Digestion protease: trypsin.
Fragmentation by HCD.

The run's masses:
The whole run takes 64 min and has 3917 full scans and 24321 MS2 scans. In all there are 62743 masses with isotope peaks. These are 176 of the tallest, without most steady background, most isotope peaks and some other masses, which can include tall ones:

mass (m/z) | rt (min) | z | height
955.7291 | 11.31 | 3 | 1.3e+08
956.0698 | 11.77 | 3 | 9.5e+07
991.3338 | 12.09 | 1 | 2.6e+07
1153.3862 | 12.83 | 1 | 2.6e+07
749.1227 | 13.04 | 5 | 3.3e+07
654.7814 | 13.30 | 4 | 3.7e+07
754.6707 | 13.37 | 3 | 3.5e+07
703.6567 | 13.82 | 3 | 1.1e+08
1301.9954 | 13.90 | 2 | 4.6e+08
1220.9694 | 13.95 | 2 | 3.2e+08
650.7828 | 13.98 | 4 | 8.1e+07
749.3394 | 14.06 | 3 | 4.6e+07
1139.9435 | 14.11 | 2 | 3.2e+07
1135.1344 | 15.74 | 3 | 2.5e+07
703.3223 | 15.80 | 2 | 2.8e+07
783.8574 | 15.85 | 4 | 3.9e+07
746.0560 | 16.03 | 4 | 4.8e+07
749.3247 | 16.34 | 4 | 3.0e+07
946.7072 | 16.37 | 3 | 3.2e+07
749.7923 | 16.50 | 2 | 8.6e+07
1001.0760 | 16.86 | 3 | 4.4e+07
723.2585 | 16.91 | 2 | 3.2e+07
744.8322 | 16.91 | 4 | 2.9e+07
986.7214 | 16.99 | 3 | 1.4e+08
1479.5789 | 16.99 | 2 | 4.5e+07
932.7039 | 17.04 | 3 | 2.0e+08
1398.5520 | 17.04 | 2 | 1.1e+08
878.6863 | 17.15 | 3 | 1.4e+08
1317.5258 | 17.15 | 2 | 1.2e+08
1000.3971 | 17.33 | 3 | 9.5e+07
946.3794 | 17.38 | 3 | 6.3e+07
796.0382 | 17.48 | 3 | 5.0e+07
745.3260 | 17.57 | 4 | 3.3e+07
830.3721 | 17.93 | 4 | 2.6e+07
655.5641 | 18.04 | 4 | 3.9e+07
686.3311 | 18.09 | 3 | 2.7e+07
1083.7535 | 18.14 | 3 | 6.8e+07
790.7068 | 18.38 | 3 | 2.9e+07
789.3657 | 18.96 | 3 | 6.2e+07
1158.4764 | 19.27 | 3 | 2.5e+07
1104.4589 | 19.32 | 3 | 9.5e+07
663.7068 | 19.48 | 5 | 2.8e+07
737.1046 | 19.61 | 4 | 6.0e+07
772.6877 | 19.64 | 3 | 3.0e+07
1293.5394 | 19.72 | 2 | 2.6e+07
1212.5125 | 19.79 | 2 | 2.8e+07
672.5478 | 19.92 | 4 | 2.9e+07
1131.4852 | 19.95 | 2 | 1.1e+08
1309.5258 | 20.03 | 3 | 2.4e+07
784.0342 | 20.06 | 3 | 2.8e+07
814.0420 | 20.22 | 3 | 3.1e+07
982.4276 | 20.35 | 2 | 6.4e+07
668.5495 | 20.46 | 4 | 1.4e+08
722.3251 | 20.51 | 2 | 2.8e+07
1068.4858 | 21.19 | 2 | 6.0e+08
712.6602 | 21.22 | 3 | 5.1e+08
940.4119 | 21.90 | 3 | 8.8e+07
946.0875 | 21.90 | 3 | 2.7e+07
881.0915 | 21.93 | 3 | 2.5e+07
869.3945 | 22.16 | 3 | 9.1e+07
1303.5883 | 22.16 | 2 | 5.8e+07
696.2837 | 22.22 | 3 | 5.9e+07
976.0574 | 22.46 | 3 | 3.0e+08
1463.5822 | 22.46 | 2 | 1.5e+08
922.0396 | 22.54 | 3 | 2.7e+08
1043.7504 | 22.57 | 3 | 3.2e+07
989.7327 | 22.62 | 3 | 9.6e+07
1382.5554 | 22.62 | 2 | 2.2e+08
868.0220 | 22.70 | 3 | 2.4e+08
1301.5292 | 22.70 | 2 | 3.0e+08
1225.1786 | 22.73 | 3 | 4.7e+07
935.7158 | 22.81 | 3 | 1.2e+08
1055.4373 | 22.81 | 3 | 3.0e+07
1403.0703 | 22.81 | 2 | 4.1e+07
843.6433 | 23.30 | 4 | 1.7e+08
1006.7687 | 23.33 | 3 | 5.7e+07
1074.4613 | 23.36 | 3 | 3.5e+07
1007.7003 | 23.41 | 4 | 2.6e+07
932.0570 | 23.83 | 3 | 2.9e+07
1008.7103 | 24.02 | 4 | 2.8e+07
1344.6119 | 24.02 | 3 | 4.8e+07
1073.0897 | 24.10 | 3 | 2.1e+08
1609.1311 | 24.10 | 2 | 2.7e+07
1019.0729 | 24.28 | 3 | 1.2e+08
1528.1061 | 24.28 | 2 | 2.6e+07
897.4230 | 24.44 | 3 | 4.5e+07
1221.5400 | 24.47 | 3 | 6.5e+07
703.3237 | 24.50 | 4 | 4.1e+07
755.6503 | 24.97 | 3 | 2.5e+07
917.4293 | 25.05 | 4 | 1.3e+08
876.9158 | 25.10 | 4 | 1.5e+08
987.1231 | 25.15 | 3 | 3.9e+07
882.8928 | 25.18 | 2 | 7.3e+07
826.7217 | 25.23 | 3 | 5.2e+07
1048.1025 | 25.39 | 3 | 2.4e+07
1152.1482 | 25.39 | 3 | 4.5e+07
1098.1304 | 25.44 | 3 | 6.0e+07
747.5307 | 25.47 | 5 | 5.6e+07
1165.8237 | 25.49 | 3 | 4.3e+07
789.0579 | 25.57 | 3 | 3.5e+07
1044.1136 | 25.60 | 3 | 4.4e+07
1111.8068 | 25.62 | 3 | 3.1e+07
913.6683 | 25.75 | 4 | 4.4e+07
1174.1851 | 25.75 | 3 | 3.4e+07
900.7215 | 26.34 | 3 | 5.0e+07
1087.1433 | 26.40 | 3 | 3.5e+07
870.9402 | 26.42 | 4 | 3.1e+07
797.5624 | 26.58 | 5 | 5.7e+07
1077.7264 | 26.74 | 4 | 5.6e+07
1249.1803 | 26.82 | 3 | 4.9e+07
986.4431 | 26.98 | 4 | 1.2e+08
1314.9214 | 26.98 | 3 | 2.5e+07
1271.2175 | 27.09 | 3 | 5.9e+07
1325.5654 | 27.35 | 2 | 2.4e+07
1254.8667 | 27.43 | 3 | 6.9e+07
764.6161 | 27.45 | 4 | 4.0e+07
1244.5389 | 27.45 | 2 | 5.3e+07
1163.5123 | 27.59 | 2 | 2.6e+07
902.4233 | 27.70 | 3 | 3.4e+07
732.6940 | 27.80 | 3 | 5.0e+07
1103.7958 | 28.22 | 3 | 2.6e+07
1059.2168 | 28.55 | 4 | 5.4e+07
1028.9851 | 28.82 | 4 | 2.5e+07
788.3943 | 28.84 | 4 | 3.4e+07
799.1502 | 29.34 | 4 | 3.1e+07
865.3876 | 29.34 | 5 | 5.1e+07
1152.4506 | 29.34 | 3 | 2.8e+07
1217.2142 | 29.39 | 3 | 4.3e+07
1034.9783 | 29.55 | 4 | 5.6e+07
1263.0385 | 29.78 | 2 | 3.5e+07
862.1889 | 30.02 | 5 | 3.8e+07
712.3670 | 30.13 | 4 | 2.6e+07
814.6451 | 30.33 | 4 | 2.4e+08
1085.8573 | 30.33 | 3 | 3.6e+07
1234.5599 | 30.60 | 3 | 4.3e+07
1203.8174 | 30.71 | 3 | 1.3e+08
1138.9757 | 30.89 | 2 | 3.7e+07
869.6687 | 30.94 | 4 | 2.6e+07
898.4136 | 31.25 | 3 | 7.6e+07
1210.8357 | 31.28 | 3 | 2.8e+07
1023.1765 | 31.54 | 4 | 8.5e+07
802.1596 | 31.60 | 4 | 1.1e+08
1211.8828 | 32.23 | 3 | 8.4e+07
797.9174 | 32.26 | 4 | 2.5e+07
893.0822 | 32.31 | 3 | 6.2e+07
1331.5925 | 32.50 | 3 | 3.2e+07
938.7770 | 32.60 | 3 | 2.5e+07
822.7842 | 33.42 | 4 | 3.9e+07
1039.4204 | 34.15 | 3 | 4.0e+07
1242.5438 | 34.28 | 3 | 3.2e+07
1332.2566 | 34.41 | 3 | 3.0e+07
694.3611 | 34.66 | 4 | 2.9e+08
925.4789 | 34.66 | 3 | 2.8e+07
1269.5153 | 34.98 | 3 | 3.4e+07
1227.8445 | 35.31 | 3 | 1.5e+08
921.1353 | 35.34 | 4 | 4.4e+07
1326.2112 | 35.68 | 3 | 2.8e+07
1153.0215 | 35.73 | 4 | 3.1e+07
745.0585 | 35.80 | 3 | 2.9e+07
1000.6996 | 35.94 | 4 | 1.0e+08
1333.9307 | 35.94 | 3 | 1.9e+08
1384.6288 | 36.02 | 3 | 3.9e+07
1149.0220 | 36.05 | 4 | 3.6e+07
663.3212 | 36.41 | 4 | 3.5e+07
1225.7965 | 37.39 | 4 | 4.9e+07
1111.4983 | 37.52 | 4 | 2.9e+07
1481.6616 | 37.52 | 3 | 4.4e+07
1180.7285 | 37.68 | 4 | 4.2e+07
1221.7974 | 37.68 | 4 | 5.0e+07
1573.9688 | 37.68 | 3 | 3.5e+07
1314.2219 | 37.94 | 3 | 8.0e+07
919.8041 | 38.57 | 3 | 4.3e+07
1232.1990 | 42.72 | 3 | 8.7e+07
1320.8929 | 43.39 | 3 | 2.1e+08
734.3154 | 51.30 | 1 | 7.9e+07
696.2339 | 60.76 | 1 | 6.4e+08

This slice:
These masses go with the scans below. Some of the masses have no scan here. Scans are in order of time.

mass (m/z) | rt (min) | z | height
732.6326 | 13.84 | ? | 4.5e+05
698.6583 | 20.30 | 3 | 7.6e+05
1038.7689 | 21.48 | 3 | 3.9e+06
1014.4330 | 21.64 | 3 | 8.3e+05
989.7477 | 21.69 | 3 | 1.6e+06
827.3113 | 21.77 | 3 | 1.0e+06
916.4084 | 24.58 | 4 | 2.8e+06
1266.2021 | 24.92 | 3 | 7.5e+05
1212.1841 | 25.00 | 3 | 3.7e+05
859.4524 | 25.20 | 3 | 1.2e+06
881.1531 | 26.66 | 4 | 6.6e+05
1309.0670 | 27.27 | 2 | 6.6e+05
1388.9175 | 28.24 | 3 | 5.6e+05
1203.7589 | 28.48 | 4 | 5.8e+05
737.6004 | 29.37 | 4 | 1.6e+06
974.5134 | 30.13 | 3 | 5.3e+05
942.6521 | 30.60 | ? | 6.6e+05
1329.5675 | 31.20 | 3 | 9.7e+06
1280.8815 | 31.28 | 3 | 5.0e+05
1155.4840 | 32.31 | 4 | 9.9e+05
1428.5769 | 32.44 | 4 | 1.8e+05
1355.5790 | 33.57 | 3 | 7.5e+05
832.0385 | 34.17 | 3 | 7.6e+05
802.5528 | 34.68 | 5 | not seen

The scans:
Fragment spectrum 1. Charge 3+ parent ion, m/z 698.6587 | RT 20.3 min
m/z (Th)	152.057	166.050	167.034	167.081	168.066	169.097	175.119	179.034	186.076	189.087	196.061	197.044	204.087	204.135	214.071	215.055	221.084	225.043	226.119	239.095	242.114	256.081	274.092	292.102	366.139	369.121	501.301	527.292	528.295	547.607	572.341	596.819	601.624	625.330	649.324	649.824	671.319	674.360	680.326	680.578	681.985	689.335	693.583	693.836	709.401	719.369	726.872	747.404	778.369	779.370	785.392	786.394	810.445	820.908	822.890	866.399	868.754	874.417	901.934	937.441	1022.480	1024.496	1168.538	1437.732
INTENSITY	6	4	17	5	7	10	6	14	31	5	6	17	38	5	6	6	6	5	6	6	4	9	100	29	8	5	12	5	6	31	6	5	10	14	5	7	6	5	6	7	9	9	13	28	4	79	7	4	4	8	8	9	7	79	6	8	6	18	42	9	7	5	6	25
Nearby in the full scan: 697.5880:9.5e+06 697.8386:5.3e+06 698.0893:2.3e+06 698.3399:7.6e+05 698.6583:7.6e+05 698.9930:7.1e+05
Peptide: STGPEGVTHAPSLGK, carrying O-linked sugar of composition HexNAc1Hex1NeuAc1 (+656.228 Da) at an undetermined site
Posterior probability: 0.90
Alternative assignments: nothing close
Fragment annotation: 274.09 NeuAc-H2O oxonium; 719.37 Y0++; 820.91 Y1++; 204.09 HexNAc oxonium; 186.08 HexNAc-H2O oxonium; 547.61 Y1+++; 292.10 NeuAc oxonium; 1437.73 Y0; 625.33 y13++; 501.30 y5; 169.10 int(AP); 937.44 b10; 366.14 HexHexNAc oxonium; 866.40 b9; 810.45 y8; 168.07 HexNAc-2H2O oxonium; 572.34 y6; 189.09 b2; 204.14 y2; 596.82 y12++; 709.40 y7

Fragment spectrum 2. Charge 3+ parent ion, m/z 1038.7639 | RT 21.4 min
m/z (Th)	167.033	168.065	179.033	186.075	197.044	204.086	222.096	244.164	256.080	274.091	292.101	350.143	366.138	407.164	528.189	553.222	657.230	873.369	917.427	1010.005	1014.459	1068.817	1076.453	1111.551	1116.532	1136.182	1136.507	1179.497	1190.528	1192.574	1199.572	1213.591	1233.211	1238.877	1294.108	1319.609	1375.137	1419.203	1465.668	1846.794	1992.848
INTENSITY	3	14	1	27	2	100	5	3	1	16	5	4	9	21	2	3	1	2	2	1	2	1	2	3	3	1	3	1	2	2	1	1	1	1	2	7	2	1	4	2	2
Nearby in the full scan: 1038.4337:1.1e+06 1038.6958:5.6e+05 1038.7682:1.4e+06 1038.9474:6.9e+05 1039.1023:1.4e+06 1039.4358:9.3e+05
Peptide: not identified

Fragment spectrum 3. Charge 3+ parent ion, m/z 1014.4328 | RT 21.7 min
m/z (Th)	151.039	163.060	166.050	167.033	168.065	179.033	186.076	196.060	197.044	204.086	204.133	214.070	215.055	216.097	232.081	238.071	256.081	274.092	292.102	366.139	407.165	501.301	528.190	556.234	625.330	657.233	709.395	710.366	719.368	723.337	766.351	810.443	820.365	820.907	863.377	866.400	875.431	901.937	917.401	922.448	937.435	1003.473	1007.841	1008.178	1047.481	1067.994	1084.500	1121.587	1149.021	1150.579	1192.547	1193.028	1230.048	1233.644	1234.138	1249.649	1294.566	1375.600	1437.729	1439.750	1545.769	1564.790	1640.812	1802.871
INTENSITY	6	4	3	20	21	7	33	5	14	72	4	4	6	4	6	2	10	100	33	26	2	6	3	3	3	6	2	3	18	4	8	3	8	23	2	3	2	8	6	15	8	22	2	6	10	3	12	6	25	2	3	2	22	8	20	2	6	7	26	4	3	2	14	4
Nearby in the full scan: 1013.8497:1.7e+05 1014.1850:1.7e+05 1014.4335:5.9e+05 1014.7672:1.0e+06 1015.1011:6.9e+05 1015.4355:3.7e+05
Peptide: STGPEGVTHAPSLGK + O-linked sugar of composition HexNAc2Hex2NeuAc3 (+1603.551 Da) (site open)
Posterior probability: 0.90
Alternative assignments: nothing close
Fragment annotation: 274.09 NeuAc-H2O oxonium; 204.09 HexNAc oxonium; 292.10 NeuAc oxonium; 186.08 HexNAc-H2O oxonium; 366.14 HexHexNAc oxonium; 1437.73 Y0; 820.91 Y1++; 168.07 HexNAc-2H2O oxonium; 719.37 Y0++; 1640.81 Y1; 937.44 b10; 657.23 HexHexNAcNeuAc oxonium; 501.30 y5; 204.13 y2; 528.19 Hex2HexNAc oxonium; 866.40 b9; 625.33 y13++; 810.44 y8; 1249.65 y13; 709.40 y7

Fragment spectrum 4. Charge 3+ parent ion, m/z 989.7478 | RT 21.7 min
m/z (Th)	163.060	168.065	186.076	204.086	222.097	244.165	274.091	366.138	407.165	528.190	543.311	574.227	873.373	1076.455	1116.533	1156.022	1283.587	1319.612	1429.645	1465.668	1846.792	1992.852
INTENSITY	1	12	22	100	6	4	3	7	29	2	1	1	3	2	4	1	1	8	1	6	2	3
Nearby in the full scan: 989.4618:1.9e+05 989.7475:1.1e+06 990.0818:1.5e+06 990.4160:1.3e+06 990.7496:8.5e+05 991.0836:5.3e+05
Peptide: N(HexNAc6Hex3Fuc1)EC(cam)GILADPK
Posterior probability: 0.90
Alternative assignments: nothing close
Fragment annotation: 204.09 HexNAc oxonium; 186.08 HexNAc-H2O oxonium; 168.07 HexNAc-2H2O oxonium; 1319.61 Y1; 366.14 HexHexNAc oxonium; 1465.67 Y1+Fuc; 1116.53 Y0; 244.17 y2; 873.37 b8; 528.19 Hex2HexNAc oxonium; 1846.79 Y4; 574.23 b5; 543.31 y5

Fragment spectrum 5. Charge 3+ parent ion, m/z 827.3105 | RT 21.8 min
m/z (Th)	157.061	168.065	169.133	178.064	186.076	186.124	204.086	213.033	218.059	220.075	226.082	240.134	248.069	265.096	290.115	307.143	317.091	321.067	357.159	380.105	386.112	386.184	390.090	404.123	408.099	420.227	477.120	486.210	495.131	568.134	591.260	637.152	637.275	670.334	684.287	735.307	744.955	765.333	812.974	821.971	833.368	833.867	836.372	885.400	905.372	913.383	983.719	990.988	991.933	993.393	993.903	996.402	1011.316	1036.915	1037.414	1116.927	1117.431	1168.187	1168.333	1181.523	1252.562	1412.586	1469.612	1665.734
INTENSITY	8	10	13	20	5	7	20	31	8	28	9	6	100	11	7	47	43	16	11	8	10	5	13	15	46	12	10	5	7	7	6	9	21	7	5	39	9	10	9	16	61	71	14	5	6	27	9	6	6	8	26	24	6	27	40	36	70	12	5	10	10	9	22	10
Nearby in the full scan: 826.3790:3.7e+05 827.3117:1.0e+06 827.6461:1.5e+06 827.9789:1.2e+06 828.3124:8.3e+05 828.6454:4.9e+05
Peptide: SC(cam)C(cam)SC(cam)C(cam)PVGC(cam)AK(cam)C(cam)AQGC(cam)IC(cam)K
Posterior probability: 0.90
Alternative assignments: nothing close
Fragment annotation: 248.07 b2; 833.87 y14++ 13C; 1117.43 y18++ 13C; 833.37 y14++; 307.14 y2; 408.10 b3; 1037.41 y17++ 13C; 735.31 y12++; 1116.93 y18++; 220.08 a2; 1036.92 y17++; 913.38 y15++; 996.40 y8; 1469.61 y12; 637.28 y5; 321.07 int(C(cam)C(cam)); 836.37 y7; 390.09 b3-H2O; 420.23 y3; 357.16 int(C(cam)PV); 765.33 y6; 1181.52 y9; 1665.73 y14; 1252.56 y10; 477.12 b4-H2O; 744.96 y18+++; 637.15 b5-H2O; 1412.59 y11; 380.11 a3; 993.39 y16++; 218.06 int(GC(cam)); 670.33 int(PVGC(cam)AK(cam)); 495.13 b4; 568.13 int(C(cam)C(cam)SC(cam)); 290.12 y2-NH3; 1011.32 b8; 591.26 y9++

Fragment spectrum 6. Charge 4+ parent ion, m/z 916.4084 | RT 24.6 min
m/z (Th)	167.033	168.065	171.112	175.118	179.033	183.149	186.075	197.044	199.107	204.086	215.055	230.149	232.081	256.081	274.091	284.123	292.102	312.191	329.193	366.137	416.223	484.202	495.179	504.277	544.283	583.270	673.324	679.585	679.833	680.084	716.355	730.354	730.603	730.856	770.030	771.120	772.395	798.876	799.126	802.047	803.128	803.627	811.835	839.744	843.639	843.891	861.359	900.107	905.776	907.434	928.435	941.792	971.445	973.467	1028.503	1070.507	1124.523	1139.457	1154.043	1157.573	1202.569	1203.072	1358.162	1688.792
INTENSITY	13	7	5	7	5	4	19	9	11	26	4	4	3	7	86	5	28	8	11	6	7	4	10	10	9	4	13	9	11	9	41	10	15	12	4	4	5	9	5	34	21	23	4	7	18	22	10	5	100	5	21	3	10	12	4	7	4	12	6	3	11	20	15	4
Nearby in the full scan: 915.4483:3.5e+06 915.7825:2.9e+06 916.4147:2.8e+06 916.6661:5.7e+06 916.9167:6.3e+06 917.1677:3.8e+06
Peptide: GAHGETEAEEGAPEGAEVPQGGEETSGAQQVEGASPGR
Posterior probability: 0.90
Alternative assignments: nothing close
Fragment annotation: 673.32 y7; 1139.46 b12; 329.19 y3; 861.36 b18++; 971.45 y20++; 544.28 y6; 416.22 y4; 175.12 y1; 772.40 y8; 1028.50 y10; 811.84 b17++

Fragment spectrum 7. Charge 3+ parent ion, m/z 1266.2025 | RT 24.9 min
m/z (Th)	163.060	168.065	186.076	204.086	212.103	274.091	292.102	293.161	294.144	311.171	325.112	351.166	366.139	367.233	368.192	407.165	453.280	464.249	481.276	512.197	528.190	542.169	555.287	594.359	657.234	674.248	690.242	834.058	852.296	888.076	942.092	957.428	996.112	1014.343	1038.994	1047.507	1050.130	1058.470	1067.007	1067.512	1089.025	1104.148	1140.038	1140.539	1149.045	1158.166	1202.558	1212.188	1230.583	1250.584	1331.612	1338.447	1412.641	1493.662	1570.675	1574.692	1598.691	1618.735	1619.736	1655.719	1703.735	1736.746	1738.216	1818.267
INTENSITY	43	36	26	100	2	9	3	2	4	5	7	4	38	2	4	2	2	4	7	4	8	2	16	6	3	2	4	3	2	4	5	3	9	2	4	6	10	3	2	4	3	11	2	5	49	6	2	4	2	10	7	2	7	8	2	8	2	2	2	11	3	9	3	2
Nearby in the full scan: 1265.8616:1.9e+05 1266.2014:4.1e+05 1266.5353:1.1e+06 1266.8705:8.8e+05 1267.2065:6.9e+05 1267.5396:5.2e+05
Peptide: NPVGLIGAENATGETDPSHSK, glycosylated (about 1703 Da of glycan, composition uncertain)
Posterior probability: 0.90
Alternative assignments: nothing close
Fragment annotation: 204.09 HexNAc oxonium; 1149.05 Y1++; 366.14 HexHexNAc oxonium; 168.07 HexNAc-2H2O oxonium; 186.08 HexNAc-H2O oxonium; 555.29 y5; 1250.58 Y2++; 996.11 Y5+++; 1493.66 Y5++; 528.19 Hex2HexNAc oxonium; 481.28 b5; 1331.61 Y3++; 1412.64 Y4++; 1047.51 Y0++; 594.36 b6; 942.09 Y4+++; 311.17 b3; 888.08 Y3+++; 464.25 b5-NH3; 351.17 b4-NH3; 368.19 b4; 294.14 b3-NH3; 1058.47 y10; 834.06 Y2+++; 957.43 y9; 293.16 b3-H2O; 212.10 b2; 453.28 a5; 367.23 int(PVGL)

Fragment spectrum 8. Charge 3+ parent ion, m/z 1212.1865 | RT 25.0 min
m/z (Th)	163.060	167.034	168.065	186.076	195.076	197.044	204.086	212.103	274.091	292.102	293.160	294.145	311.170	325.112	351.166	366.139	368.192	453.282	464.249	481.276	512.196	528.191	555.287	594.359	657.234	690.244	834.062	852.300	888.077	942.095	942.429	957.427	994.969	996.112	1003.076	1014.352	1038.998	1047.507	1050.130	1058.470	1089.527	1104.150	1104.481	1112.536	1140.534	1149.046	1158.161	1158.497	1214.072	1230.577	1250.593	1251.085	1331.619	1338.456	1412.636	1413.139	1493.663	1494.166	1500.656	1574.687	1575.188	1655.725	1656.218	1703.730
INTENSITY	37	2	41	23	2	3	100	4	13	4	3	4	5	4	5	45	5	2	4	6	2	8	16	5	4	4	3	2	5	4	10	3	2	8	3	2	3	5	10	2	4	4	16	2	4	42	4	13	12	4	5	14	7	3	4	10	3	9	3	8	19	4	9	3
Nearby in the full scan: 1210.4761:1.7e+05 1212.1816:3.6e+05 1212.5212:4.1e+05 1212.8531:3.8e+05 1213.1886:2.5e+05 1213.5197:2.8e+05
Peptide: NPVGLIGAENATGETDPSHSK, glycosylated (about 1541 Da of glycan, composition uncertain)
Posterior probability: 0.90
Alternative assignments: nothing close
Fragment annotation: 204.09 HexNAc oxonium; 366.14 HexHexNAc oxonium; 1149.05 Y1++; 168.07 HexNAc-2H2O oxonium; 186.08 HexNAc-H2O oxonium; 555.29 y5; 1251.09 Y2++ 13C; 942.43 Y4+++ 13C; 1413.14 Y4++ 13C; 1494.17 Y5++ 13C; 996.11 Y5+++; 528.19 Hex2HexNAc oxonium; 1331.62 Y3++; 481.28 b5; 1250.59 Y2++; 594.36 b6; 351.17 b4-NH3; 1047.51 Y0++; 311.17 b3; 368.19 b4; 888.08 Y3+++; 1412.64 Y4++; 294.15 b3-NH3; 942.10 Y4+++; 464.25 b5-NH3; 212.10 b2; 1493.66 Y5++; 834.06 Y2+++; 957.43 y9; 293.16 b3-H2O; 1500.66 y15; 453.28 a5; 1058.47 y10; 195.08 b2-NH3

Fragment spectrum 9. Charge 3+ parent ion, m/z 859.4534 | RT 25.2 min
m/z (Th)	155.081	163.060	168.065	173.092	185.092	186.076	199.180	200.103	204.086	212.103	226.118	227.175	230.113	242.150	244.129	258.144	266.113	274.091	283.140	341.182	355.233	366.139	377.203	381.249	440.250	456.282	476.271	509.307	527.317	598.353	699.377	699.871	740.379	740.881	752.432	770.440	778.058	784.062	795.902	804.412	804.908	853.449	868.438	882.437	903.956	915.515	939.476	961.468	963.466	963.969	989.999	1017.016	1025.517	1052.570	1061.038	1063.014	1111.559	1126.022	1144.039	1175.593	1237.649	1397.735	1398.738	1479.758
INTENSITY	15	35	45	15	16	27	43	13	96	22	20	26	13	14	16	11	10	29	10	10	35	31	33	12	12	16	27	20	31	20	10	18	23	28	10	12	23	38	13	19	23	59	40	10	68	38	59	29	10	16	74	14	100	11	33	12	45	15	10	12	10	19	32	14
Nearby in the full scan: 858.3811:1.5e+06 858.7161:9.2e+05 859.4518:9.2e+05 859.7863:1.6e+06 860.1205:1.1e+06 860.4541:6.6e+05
Peptide: LLQTAATAAQQGGQANHPTAAVVTEK
Posterior probability: 0.99
Alternative assignments: nothing close
Fragment annotation: 1025.52 y21++; 990.00 y20++; 903.96 y18++; 939.48 y19++; 853.45 p-H2O+++; 1111.56 y23++; 199.18 a2; 868.44 y17++; 784.06 y24+++; 915.52 y9; 355.23 b3; 1061.04 y22++; 377.20 y3; 527.32 b5; 740.88 y15++ 13C; 476.27 y4; 227.18 b2; 804.91 y16++ 13C; 740.38 y15++; 212.10 int(QT-H2O); 598.35 b6; 226.12 int(TAA-H2O); 509.31 b5-H2O; 804.41 y16++; 244.13 int(TAA); 456.28 b4; 173.09 int(TA); 155.08 int(TA-H2O); 1479.76 y15; 242.15 int(LQ); 230.11 int(QT); 795.90 y16-NH3++; 200.10 int(AQ); 440.25 int(PTAAV); 770.44 b8; 1175.59 y24++; 1052.57 y10; 258.14 y2-H2O; 752.43 b8-H2O; 341.18 int(PTAA); 1237.65 y12

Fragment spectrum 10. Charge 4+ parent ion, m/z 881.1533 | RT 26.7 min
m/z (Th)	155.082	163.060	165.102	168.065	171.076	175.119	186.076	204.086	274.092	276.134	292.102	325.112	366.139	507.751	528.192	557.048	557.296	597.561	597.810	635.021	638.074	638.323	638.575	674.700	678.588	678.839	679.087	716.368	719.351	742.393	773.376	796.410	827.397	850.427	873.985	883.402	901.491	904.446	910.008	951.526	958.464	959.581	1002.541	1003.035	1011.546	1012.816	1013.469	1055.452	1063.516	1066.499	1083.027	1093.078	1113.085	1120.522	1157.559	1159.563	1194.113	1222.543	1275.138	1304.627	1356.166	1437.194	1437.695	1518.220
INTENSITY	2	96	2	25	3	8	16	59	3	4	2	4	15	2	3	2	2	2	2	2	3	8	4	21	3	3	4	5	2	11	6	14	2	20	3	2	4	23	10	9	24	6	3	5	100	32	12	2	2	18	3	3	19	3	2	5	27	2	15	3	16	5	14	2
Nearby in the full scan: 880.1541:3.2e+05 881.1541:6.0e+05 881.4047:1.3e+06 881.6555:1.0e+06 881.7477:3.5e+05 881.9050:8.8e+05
Peptide: FQVNNTRPPHVQLLR carrying about 1703 Da of N-glycan of unsettled composition
Posterior probability: 0.90
Alternative assignments: nothing close
Fragment annotation: 1011.55 Y1++; 204.09 HexNAc oxonium; 1194.11 Y3++; 168.07 HexNAc-2H2O oxonium; 904.45 Y5+++; 674.70 Y1+++; 850.43 Y4+++; 1113.09 Y2++; 186.08 HexNAc-H2O oxonium; 1356.17 Y5++; 366.14 HexHexNAc oxonium; 1275.14 Y4++; 796.41 Y3+++; 742.39 Y2+++; 910.01 Y0++; 175.12 y1; 959.58 y8; 276.13 b2; 679.09 Y5++++ 13C2; 528.19 Hex2HexNAc oxonium; 678.84 Y5++++ 13C; 638.07 Y4++++; 678.59 Y5++++; 557.30 Y2++++ 13C; 557.05 Y2++++; 597.56 Y3++++; 597.81 Y3++++ 13C

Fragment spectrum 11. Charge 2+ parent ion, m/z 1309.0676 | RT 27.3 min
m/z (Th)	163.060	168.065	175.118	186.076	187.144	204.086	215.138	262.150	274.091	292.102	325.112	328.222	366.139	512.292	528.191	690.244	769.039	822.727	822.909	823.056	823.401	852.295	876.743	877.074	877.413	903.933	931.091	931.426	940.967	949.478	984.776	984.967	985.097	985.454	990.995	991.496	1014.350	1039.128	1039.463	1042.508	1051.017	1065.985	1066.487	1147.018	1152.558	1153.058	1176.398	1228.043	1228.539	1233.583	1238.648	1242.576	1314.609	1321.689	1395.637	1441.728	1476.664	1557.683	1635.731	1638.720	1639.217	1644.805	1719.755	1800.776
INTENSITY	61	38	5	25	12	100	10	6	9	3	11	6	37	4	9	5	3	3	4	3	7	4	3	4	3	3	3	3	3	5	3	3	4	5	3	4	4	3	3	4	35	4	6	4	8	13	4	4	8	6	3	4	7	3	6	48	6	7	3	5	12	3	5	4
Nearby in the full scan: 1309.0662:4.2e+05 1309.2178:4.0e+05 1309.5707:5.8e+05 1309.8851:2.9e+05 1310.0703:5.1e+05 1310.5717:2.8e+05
Peptide: none found

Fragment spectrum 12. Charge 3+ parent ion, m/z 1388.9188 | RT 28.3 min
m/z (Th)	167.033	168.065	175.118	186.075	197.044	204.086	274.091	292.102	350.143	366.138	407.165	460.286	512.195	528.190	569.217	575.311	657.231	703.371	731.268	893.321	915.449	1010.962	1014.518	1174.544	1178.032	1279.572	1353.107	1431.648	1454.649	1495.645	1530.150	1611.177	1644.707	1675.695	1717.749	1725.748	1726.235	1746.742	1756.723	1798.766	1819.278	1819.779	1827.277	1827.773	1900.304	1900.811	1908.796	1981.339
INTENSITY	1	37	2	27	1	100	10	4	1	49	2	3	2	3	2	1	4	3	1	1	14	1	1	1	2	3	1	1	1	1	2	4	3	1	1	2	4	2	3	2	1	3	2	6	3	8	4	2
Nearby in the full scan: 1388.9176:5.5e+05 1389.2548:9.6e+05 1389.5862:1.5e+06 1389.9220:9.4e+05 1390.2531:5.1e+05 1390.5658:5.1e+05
Peptide: GLTFQQNASSM(ox)C(cam)VPDQDTAIR with an N-glycan of about 1810 Da, composition not settled
Posterior probability: 0.90
Alternative assignments: nothing close
Fragment annotation: 204.09 HexNAc oxonium; 366.14 HexHexNAc oxonium; 168.07 HexNAc-2H2O oxonium; 186.08 HexNAc-H2O oxonium; 915.45 y8; 703.37 y6; 1279.57 Y1++; 528.19 Hex2HexNAc oxonium; 460.29 y4; 512.20 HexHexNAcFuc oxonium; 175.12 y1; 1178.03 Y0++; 1495.65 y13; 1014.52 y9; 1174.54 y10; 1431.65 y13-CH4SO; 575.31 y5

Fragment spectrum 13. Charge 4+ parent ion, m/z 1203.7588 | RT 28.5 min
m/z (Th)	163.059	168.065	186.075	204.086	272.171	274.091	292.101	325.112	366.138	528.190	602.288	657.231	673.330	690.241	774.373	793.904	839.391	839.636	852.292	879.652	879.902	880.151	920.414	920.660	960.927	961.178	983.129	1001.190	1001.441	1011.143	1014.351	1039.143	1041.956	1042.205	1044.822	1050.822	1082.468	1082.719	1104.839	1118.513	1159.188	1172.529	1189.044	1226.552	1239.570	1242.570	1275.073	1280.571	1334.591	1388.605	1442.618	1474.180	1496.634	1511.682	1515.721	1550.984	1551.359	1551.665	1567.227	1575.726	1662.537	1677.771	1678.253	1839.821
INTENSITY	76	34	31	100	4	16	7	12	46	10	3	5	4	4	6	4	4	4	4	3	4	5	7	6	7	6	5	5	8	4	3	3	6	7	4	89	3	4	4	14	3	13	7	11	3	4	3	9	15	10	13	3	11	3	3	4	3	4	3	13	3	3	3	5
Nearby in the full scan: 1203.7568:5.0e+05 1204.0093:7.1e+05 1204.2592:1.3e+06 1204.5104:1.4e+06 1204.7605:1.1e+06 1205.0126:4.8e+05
Peptide: KGETWATPNC(cam)SEATC(cam)EGNNVISLRPR, glycosylated (about 1865 Da of glycan, composition uncertain)
Posterior probability: 0.90
Alternative assignments: nothing close
Fragment annotation: 204.09 HexNAc oxonium; 1050.82 Y1+++; 366.14 HexHexNAc oxonium; 168.07 HexNAc-2H2O oxonium; 186.08 HexNAc-H2O oxonium; 1118.51 Y2+++; 1172.53 Y3+++; 1575.73 Y1++; 1226.55 Y4+++; 528.19 Hex2HexNAc oxonium; 1280.57 Y5+++; 774.37 b7; 880.15 Y3++++ 13C2; 983.13 Y0+++; 272.17 y2; 673.33 b6; 879.90 Y3++++ 13C; 793.90 y14++; 602.29 b5; 1474.18 Y0++; 879.65 Y3++++

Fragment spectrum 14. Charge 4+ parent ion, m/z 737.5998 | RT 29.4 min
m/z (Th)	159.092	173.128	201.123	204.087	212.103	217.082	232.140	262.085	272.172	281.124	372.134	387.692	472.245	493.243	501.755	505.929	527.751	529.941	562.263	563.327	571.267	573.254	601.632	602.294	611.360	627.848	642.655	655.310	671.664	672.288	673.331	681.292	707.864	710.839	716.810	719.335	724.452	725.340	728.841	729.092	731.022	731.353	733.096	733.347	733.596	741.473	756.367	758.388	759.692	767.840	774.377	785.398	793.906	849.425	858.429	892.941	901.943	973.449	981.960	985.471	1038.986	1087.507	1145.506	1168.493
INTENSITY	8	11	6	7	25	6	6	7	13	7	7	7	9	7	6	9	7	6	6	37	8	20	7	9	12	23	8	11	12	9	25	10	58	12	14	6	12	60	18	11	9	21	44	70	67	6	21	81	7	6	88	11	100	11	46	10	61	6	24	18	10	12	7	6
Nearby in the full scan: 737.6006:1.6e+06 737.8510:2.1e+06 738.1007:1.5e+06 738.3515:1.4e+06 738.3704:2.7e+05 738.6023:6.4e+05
Peptide: KGETWATPNC(cam)SEATC(cam)EGNNVISLRPR
Posterior probability: 0.99
Alternative assignments: nothing close
Fragment annotation: 793.91 y14++; 774.38 b7; 758.39 y13++; 733.35 p-NH3++++; 733.60 p-NH3++++ 13C; 901.94 y16++; 725.34 y19+++; 707.86 y12++; 858.43 y15++; 733.10 p-H2O++++; 563.33 y10++; 212.10 int(PN); 673.33 b6; 981.96 y17++; 627.85 y11++; 756.37 b7-H2O; 573.25 b10++; 985.47 b9; 716.81 b13++; 272.17 y2; 611.36 y5-NH3; 1087.51 y19++; 724.45 y6-NH3; 849.43 y15-H2O++; 173.13 int(IS-CO); 785.40 y14-NH3++; 892.94 y16-H2O++; 1038.99 y18++; 681.29 b12++; 672.29 b12-H2O++; 602.29 b5; 505.93 y13+++; 472.25 y12+++; 159.09 immonium W; 1145.51 b10; 262.09 int(TC(cam)); 372.13 int(PNC(cam)); 387.69 b7++; 493.24 b9++; 601.63 y16+++; 217.08 int(SE); 973.45 y17-NH3++; 741.47 y6; 201.12 int(IS)

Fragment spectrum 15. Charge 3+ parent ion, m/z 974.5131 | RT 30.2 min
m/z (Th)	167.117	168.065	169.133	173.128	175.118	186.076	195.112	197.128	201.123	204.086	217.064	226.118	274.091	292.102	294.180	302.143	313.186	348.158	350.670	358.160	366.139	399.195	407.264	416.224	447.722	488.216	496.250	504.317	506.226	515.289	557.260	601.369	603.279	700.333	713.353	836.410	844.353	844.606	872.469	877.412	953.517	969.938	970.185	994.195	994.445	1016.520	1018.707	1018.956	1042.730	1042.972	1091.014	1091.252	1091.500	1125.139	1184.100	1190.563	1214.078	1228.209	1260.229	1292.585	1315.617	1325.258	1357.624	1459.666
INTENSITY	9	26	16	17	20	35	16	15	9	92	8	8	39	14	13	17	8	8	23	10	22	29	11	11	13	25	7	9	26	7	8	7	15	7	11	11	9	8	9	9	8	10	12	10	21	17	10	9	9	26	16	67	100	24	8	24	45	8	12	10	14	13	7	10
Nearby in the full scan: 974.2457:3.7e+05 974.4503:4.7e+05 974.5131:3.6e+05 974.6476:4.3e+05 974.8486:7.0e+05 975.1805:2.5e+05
Peptide: PVTVTRTTITTTTTSSSGLGSPM(ox)IVGSPR
Posterior probability: 0.60
Alternative assignments: nothing close
Fragment annotation: 399.20 y4-NH3; 175.12 y1; 1016.52 y10; 169.13 a2; 197.13 b2; 416.22 y4; 872.47 y8; 953.52 b19++; 515.29 y5

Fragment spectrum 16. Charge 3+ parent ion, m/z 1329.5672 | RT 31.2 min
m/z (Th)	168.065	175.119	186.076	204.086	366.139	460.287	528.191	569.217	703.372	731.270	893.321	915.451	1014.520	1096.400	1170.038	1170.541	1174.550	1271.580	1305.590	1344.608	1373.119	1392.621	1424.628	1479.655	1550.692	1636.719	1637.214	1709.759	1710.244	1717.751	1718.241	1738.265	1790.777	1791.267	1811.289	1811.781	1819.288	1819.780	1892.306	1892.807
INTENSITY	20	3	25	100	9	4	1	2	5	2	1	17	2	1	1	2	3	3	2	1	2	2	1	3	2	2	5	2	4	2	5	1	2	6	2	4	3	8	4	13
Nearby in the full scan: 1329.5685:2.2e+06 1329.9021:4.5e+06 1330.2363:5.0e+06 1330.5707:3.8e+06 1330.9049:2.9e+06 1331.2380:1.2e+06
Peptide: GLTFQQN(HexNAc5Hex3Fuc1)ASSMC(cam)VPDQDTAIR
Posterior probability: 0.90
Alternative assignments: nothing close
Fragment annotation: 204.09 HexNAc oxonium; 186.08 HexNAc-H2O oxonium; 168.07 HexNAc-2H2O oxonium; 915.45 y8; 366.14 HexHexNAc oxonium; 703.37 y6; 460.29 y4; 175.12 y1; 1271.58 Y1++; 1479.66 y13; 1174.55 y10; 1014.52 y9; 1392.62 y12; 1636.72 b15; 1170.54 Y0++ 13C; 1373.12 Y2++; 1550.69 y14; 1305.59 y11; 528.19 Hex2HexNAc oxonium; 1344.61 Y1+Fuc++; 1170.04 Y0++; 1424.63 b13

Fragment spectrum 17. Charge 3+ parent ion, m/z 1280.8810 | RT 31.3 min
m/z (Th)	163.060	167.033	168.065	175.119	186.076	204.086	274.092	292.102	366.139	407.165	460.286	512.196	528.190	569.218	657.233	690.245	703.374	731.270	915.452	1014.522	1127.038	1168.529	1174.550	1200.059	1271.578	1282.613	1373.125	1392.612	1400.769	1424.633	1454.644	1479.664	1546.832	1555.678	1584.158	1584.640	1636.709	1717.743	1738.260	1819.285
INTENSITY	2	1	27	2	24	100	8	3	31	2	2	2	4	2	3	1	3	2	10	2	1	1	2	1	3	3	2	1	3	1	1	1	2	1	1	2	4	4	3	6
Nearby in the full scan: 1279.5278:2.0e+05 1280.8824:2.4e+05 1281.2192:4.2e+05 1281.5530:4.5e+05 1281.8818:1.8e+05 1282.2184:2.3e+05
Peptide: GLTFQQNASSMC(cam)VPDQDTAIR carrying about 1502 Da of N-glycan of unsettled composition
Posterior probability: 0.90
Alternative assignments: nothing close
Fragment annotation: 204.09 HexNAc oxonium; 366.14 HexHexNAc oxonium; 168.07 HexNAc-2H2O oxonium; 186.08 HexNAc-H2O oxonium; 915.45 y8; 528.19 Hex2HexNAc oxonium; 1636.71 b15; 1271.58 Y1++; 703.37 y6; 175.12 y1; 1373.13 Y2++; 1174.55 y10; 460.29 y4; 1014.52 y9; 1479.66 y13; 1392.61 y12; 1424.63 b13

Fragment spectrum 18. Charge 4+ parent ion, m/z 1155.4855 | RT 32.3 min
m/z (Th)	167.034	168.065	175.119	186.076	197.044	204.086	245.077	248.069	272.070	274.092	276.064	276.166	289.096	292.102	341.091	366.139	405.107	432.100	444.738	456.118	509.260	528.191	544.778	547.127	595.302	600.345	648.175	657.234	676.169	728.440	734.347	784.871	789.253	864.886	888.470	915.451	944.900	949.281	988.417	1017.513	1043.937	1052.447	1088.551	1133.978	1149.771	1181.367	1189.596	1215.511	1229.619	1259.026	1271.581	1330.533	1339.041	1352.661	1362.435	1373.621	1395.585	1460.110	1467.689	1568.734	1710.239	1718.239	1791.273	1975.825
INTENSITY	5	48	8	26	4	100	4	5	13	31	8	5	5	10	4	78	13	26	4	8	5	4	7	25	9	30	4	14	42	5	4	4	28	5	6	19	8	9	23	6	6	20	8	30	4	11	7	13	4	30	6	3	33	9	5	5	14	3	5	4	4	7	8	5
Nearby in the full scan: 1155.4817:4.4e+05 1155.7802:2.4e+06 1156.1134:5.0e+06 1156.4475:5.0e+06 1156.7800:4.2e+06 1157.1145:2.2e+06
Peptide: unknown

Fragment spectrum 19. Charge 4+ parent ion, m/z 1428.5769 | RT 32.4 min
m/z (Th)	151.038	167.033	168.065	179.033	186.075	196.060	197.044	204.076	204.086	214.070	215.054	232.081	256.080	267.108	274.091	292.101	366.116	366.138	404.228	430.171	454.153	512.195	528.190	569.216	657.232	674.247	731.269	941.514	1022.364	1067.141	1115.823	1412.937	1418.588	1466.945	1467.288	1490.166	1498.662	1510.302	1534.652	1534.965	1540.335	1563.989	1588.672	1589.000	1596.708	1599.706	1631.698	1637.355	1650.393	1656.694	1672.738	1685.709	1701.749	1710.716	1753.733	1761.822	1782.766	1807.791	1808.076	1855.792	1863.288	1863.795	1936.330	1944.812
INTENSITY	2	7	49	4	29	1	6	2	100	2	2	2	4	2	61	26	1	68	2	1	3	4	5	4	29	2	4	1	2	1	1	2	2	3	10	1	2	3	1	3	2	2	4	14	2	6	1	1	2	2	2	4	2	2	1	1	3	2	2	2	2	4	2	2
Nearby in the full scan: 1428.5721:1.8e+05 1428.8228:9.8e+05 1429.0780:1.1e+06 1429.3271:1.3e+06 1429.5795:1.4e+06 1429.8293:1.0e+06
Peptide: no peptide assigned

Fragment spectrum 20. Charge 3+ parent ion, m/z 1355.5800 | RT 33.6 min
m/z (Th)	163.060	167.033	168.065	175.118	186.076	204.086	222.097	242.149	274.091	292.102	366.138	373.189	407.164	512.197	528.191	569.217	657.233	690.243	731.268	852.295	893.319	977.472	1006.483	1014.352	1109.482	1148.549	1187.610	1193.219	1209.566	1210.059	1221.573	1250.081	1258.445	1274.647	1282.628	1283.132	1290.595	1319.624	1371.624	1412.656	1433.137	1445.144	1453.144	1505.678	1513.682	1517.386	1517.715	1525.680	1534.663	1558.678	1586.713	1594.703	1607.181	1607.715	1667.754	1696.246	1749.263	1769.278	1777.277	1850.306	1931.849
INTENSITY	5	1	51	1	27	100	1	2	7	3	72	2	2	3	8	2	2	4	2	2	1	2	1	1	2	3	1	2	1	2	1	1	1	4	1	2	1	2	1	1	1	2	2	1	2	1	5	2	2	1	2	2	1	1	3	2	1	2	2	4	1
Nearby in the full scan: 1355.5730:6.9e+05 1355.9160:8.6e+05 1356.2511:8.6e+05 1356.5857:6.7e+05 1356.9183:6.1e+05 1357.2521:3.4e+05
Peptide: IQMLSFAGEPLPQNSSM(ox)AR plus an N-glycan near 1972 Da; its composition is open
Posterior probability: 0.90
Alternative assignments: nothing close
Fragment annotation: 204.09 HexNAc oxonium; 366.14 HexHexNAc oxonium; 168.07 HexNAc-2H2O oxonium; 186.08 HexNAc-H2O oxonium; 528.19 Hex2HexNAc oxonium; 1148.55 Y1++; 512.20 HexHexNAcFuc oxonium; 242.15 b2; 977.47 b9; 373.19 b3; 1250.08 Y2++; 1221.57 Y1+Fuc++; 175.12 y1; 1187.61 b11

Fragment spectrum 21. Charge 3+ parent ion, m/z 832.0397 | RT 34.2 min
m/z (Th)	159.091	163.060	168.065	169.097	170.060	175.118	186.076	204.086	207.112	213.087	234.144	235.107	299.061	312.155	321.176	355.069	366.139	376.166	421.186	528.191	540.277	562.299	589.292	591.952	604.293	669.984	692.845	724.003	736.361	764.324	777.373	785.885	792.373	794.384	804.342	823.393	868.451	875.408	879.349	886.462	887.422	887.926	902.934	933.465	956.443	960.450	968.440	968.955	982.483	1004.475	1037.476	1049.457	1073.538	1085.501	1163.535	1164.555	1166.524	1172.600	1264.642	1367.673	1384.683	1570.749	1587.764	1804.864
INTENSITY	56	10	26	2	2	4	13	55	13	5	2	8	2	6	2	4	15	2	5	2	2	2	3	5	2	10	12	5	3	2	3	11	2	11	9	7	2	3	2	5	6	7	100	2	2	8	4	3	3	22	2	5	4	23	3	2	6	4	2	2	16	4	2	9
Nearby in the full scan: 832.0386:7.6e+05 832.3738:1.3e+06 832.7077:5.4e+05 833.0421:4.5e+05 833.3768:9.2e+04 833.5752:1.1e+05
Peptide: AYWPDVIHSFPN(HexNAc2Hex3)R
Posterior probability: 0.90
Alternative assignments: nothing close
Fragment annotation: 902.93 Y1++; 159.09 immonium W; 204.09 HexNAc oxonium; 168.07 HexNAc-2H2O oxonium; 1085.50 Y3++; 1004.48 Y2++; 366.14 HexHexNAc oxonium; 186.08 HexNAc-H2O oxonium; 207.11 a2; 669.98 Y2+++; 1804.86 Y1; 235.11 b2; 312.16 int(PDV); 1166.52 Y4++; 724.00 Y3+++; 421.19 b3; 213.09 int(PD); 175.12 y1; 982.48 b8; 528.19 Hex2HexNAc oxonium; 1367.67 y11; 562.30 int(PDVIH)

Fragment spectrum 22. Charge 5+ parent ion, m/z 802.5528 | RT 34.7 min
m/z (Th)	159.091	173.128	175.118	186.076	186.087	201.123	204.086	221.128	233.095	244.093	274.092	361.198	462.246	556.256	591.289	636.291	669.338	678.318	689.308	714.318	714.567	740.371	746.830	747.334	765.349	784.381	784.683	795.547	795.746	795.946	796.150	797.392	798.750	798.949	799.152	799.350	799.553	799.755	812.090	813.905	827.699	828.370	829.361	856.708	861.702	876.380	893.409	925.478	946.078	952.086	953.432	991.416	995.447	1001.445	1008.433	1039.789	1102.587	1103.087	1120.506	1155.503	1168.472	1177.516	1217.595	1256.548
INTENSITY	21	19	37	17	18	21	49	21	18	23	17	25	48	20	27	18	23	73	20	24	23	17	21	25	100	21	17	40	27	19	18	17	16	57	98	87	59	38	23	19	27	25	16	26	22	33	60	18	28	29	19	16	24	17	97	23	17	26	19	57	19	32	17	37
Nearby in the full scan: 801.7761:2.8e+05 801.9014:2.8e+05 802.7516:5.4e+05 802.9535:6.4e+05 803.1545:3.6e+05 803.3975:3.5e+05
Peptide: MTVSHLWFDN(deam)HIHTADTTEDQSGQTFDQSSETWR
Posterior probability: 0.30
Alternative assignments: MTVSHLWFDNHIHTADTTEDQ(deam)SGQTFDQSSETWR, 0.25; MTVSHLWFDNHIHTADTTEDQSGQ(deam)TFDQSSETWR, 0.20
Fragment annotation, assuming the first: 765.35 y6; 799.15 p-NH3^5; 1008.43 y8; 799.35 p-NH3^5 13C; 678.32 y5; 893.41 y7; 799.55 p-NH3^5 13C2; 798.95 p-H2O^5; 1155.50 y9; 462.25 y3; 799.76 p-NH3^5 13C3; 1256.55 y10; 175.12 y1; 876.38 y7-NH3; 952.09 b25+++; 591.29 y4; 827.70 b21+++; 856.71 b22+++; 747.33 y6-H2O; 361.20 y2; 995.45 b17-H2O++; 669.34 b6; 244.09 int(DQ); 201.12 int(TV); 159.09 immonium W; 556.26 b5; 173.13 int(TV-CO); 636.29 b16+++; 233.10 b2; 186.09 int(GQ); 991.42 y8-NH3

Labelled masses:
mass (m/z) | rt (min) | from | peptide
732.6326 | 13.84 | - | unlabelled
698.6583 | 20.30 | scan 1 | STGPEGVTHAPSLGK + O-linked sugar of composition HexNAc1Hex1NeuAc1 (+656.228 Da) (site open)
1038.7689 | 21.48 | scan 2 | unlabelled
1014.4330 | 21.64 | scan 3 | STGPEGVTHAPSLGK with O-linked sugar of composition HexNAc2Hex2NeuAc3 (+1603.551 Da); the site is not settled
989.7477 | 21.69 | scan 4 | N(HexNAc6Hex3Fuc1)EC(cam)GILADPK
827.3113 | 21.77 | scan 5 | SC(cam)C(cam)SC(cam)C(cam)PVGC(cam)AK(cam)C(cam)AQGC(cam)IC(cam)K
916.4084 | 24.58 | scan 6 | GAHGETEAEEGAPEGAEVPQGGEETSGAQQVEGASPGR
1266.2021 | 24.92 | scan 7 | NPVGLIGAENATGETDPSHSK, glycosylated (about 1703 Da of glycan, composition uncertain)
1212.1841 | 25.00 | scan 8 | NPVGLIGAENATGETDPSHSK with an N-glycan of about 1541 Da, composition not settled
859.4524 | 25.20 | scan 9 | LLQTAATAAQQGGQANHPTAAVVTEK
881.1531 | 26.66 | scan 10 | FQVNNTRPPHVQLLR with an N-glycan of about 1703 Da, composition not settled
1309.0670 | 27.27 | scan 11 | unlabelled
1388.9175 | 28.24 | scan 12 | GLTFQQNASSM(ox)C(cam)VPDQDTAIR plus an N-glycan near 1810 Da; its composition is open
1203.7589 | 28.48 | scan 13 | KGETWATPNC(cam)SEATC(cam)EGNNVISLRPR plus an N-glycan near 1865 Da; its composition is open
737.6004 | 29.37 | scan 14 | KGETWATPNC(cam)SEATC(cam)EGNNVISLRPR
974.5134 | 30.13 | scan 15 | PVTVTRTTITTTTTSSSGLGSPM(ox)IVGSPR (uncertain)
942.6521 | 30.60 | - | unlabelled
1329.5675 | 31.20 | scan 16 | GLTFQQN(HexNAc5Hex3Fuc1)ASSMC(cam)VPDQDTAIR
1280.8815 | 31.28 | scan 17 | GLTFQQNASSMC(cam)VPDQDTAIR carrying about 1502 Da of N-glycan of unsettled composition
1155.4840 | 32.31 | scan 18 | unlabelled
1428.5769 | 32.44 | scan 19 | unlabelled
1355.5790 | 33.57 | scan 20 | IQMLSFAGEPLPQNSSM(ox)AR carrying about 1972 Da of N-glycan of unsettled composition
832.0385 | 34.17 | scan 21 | AYWPDVIHSFPN(HexNAc2Hex3)R
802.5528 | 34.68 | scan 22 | MTVSHLWFDN(deam)HIHTADTTEDQSGQTFDQSSETWR (only a guess)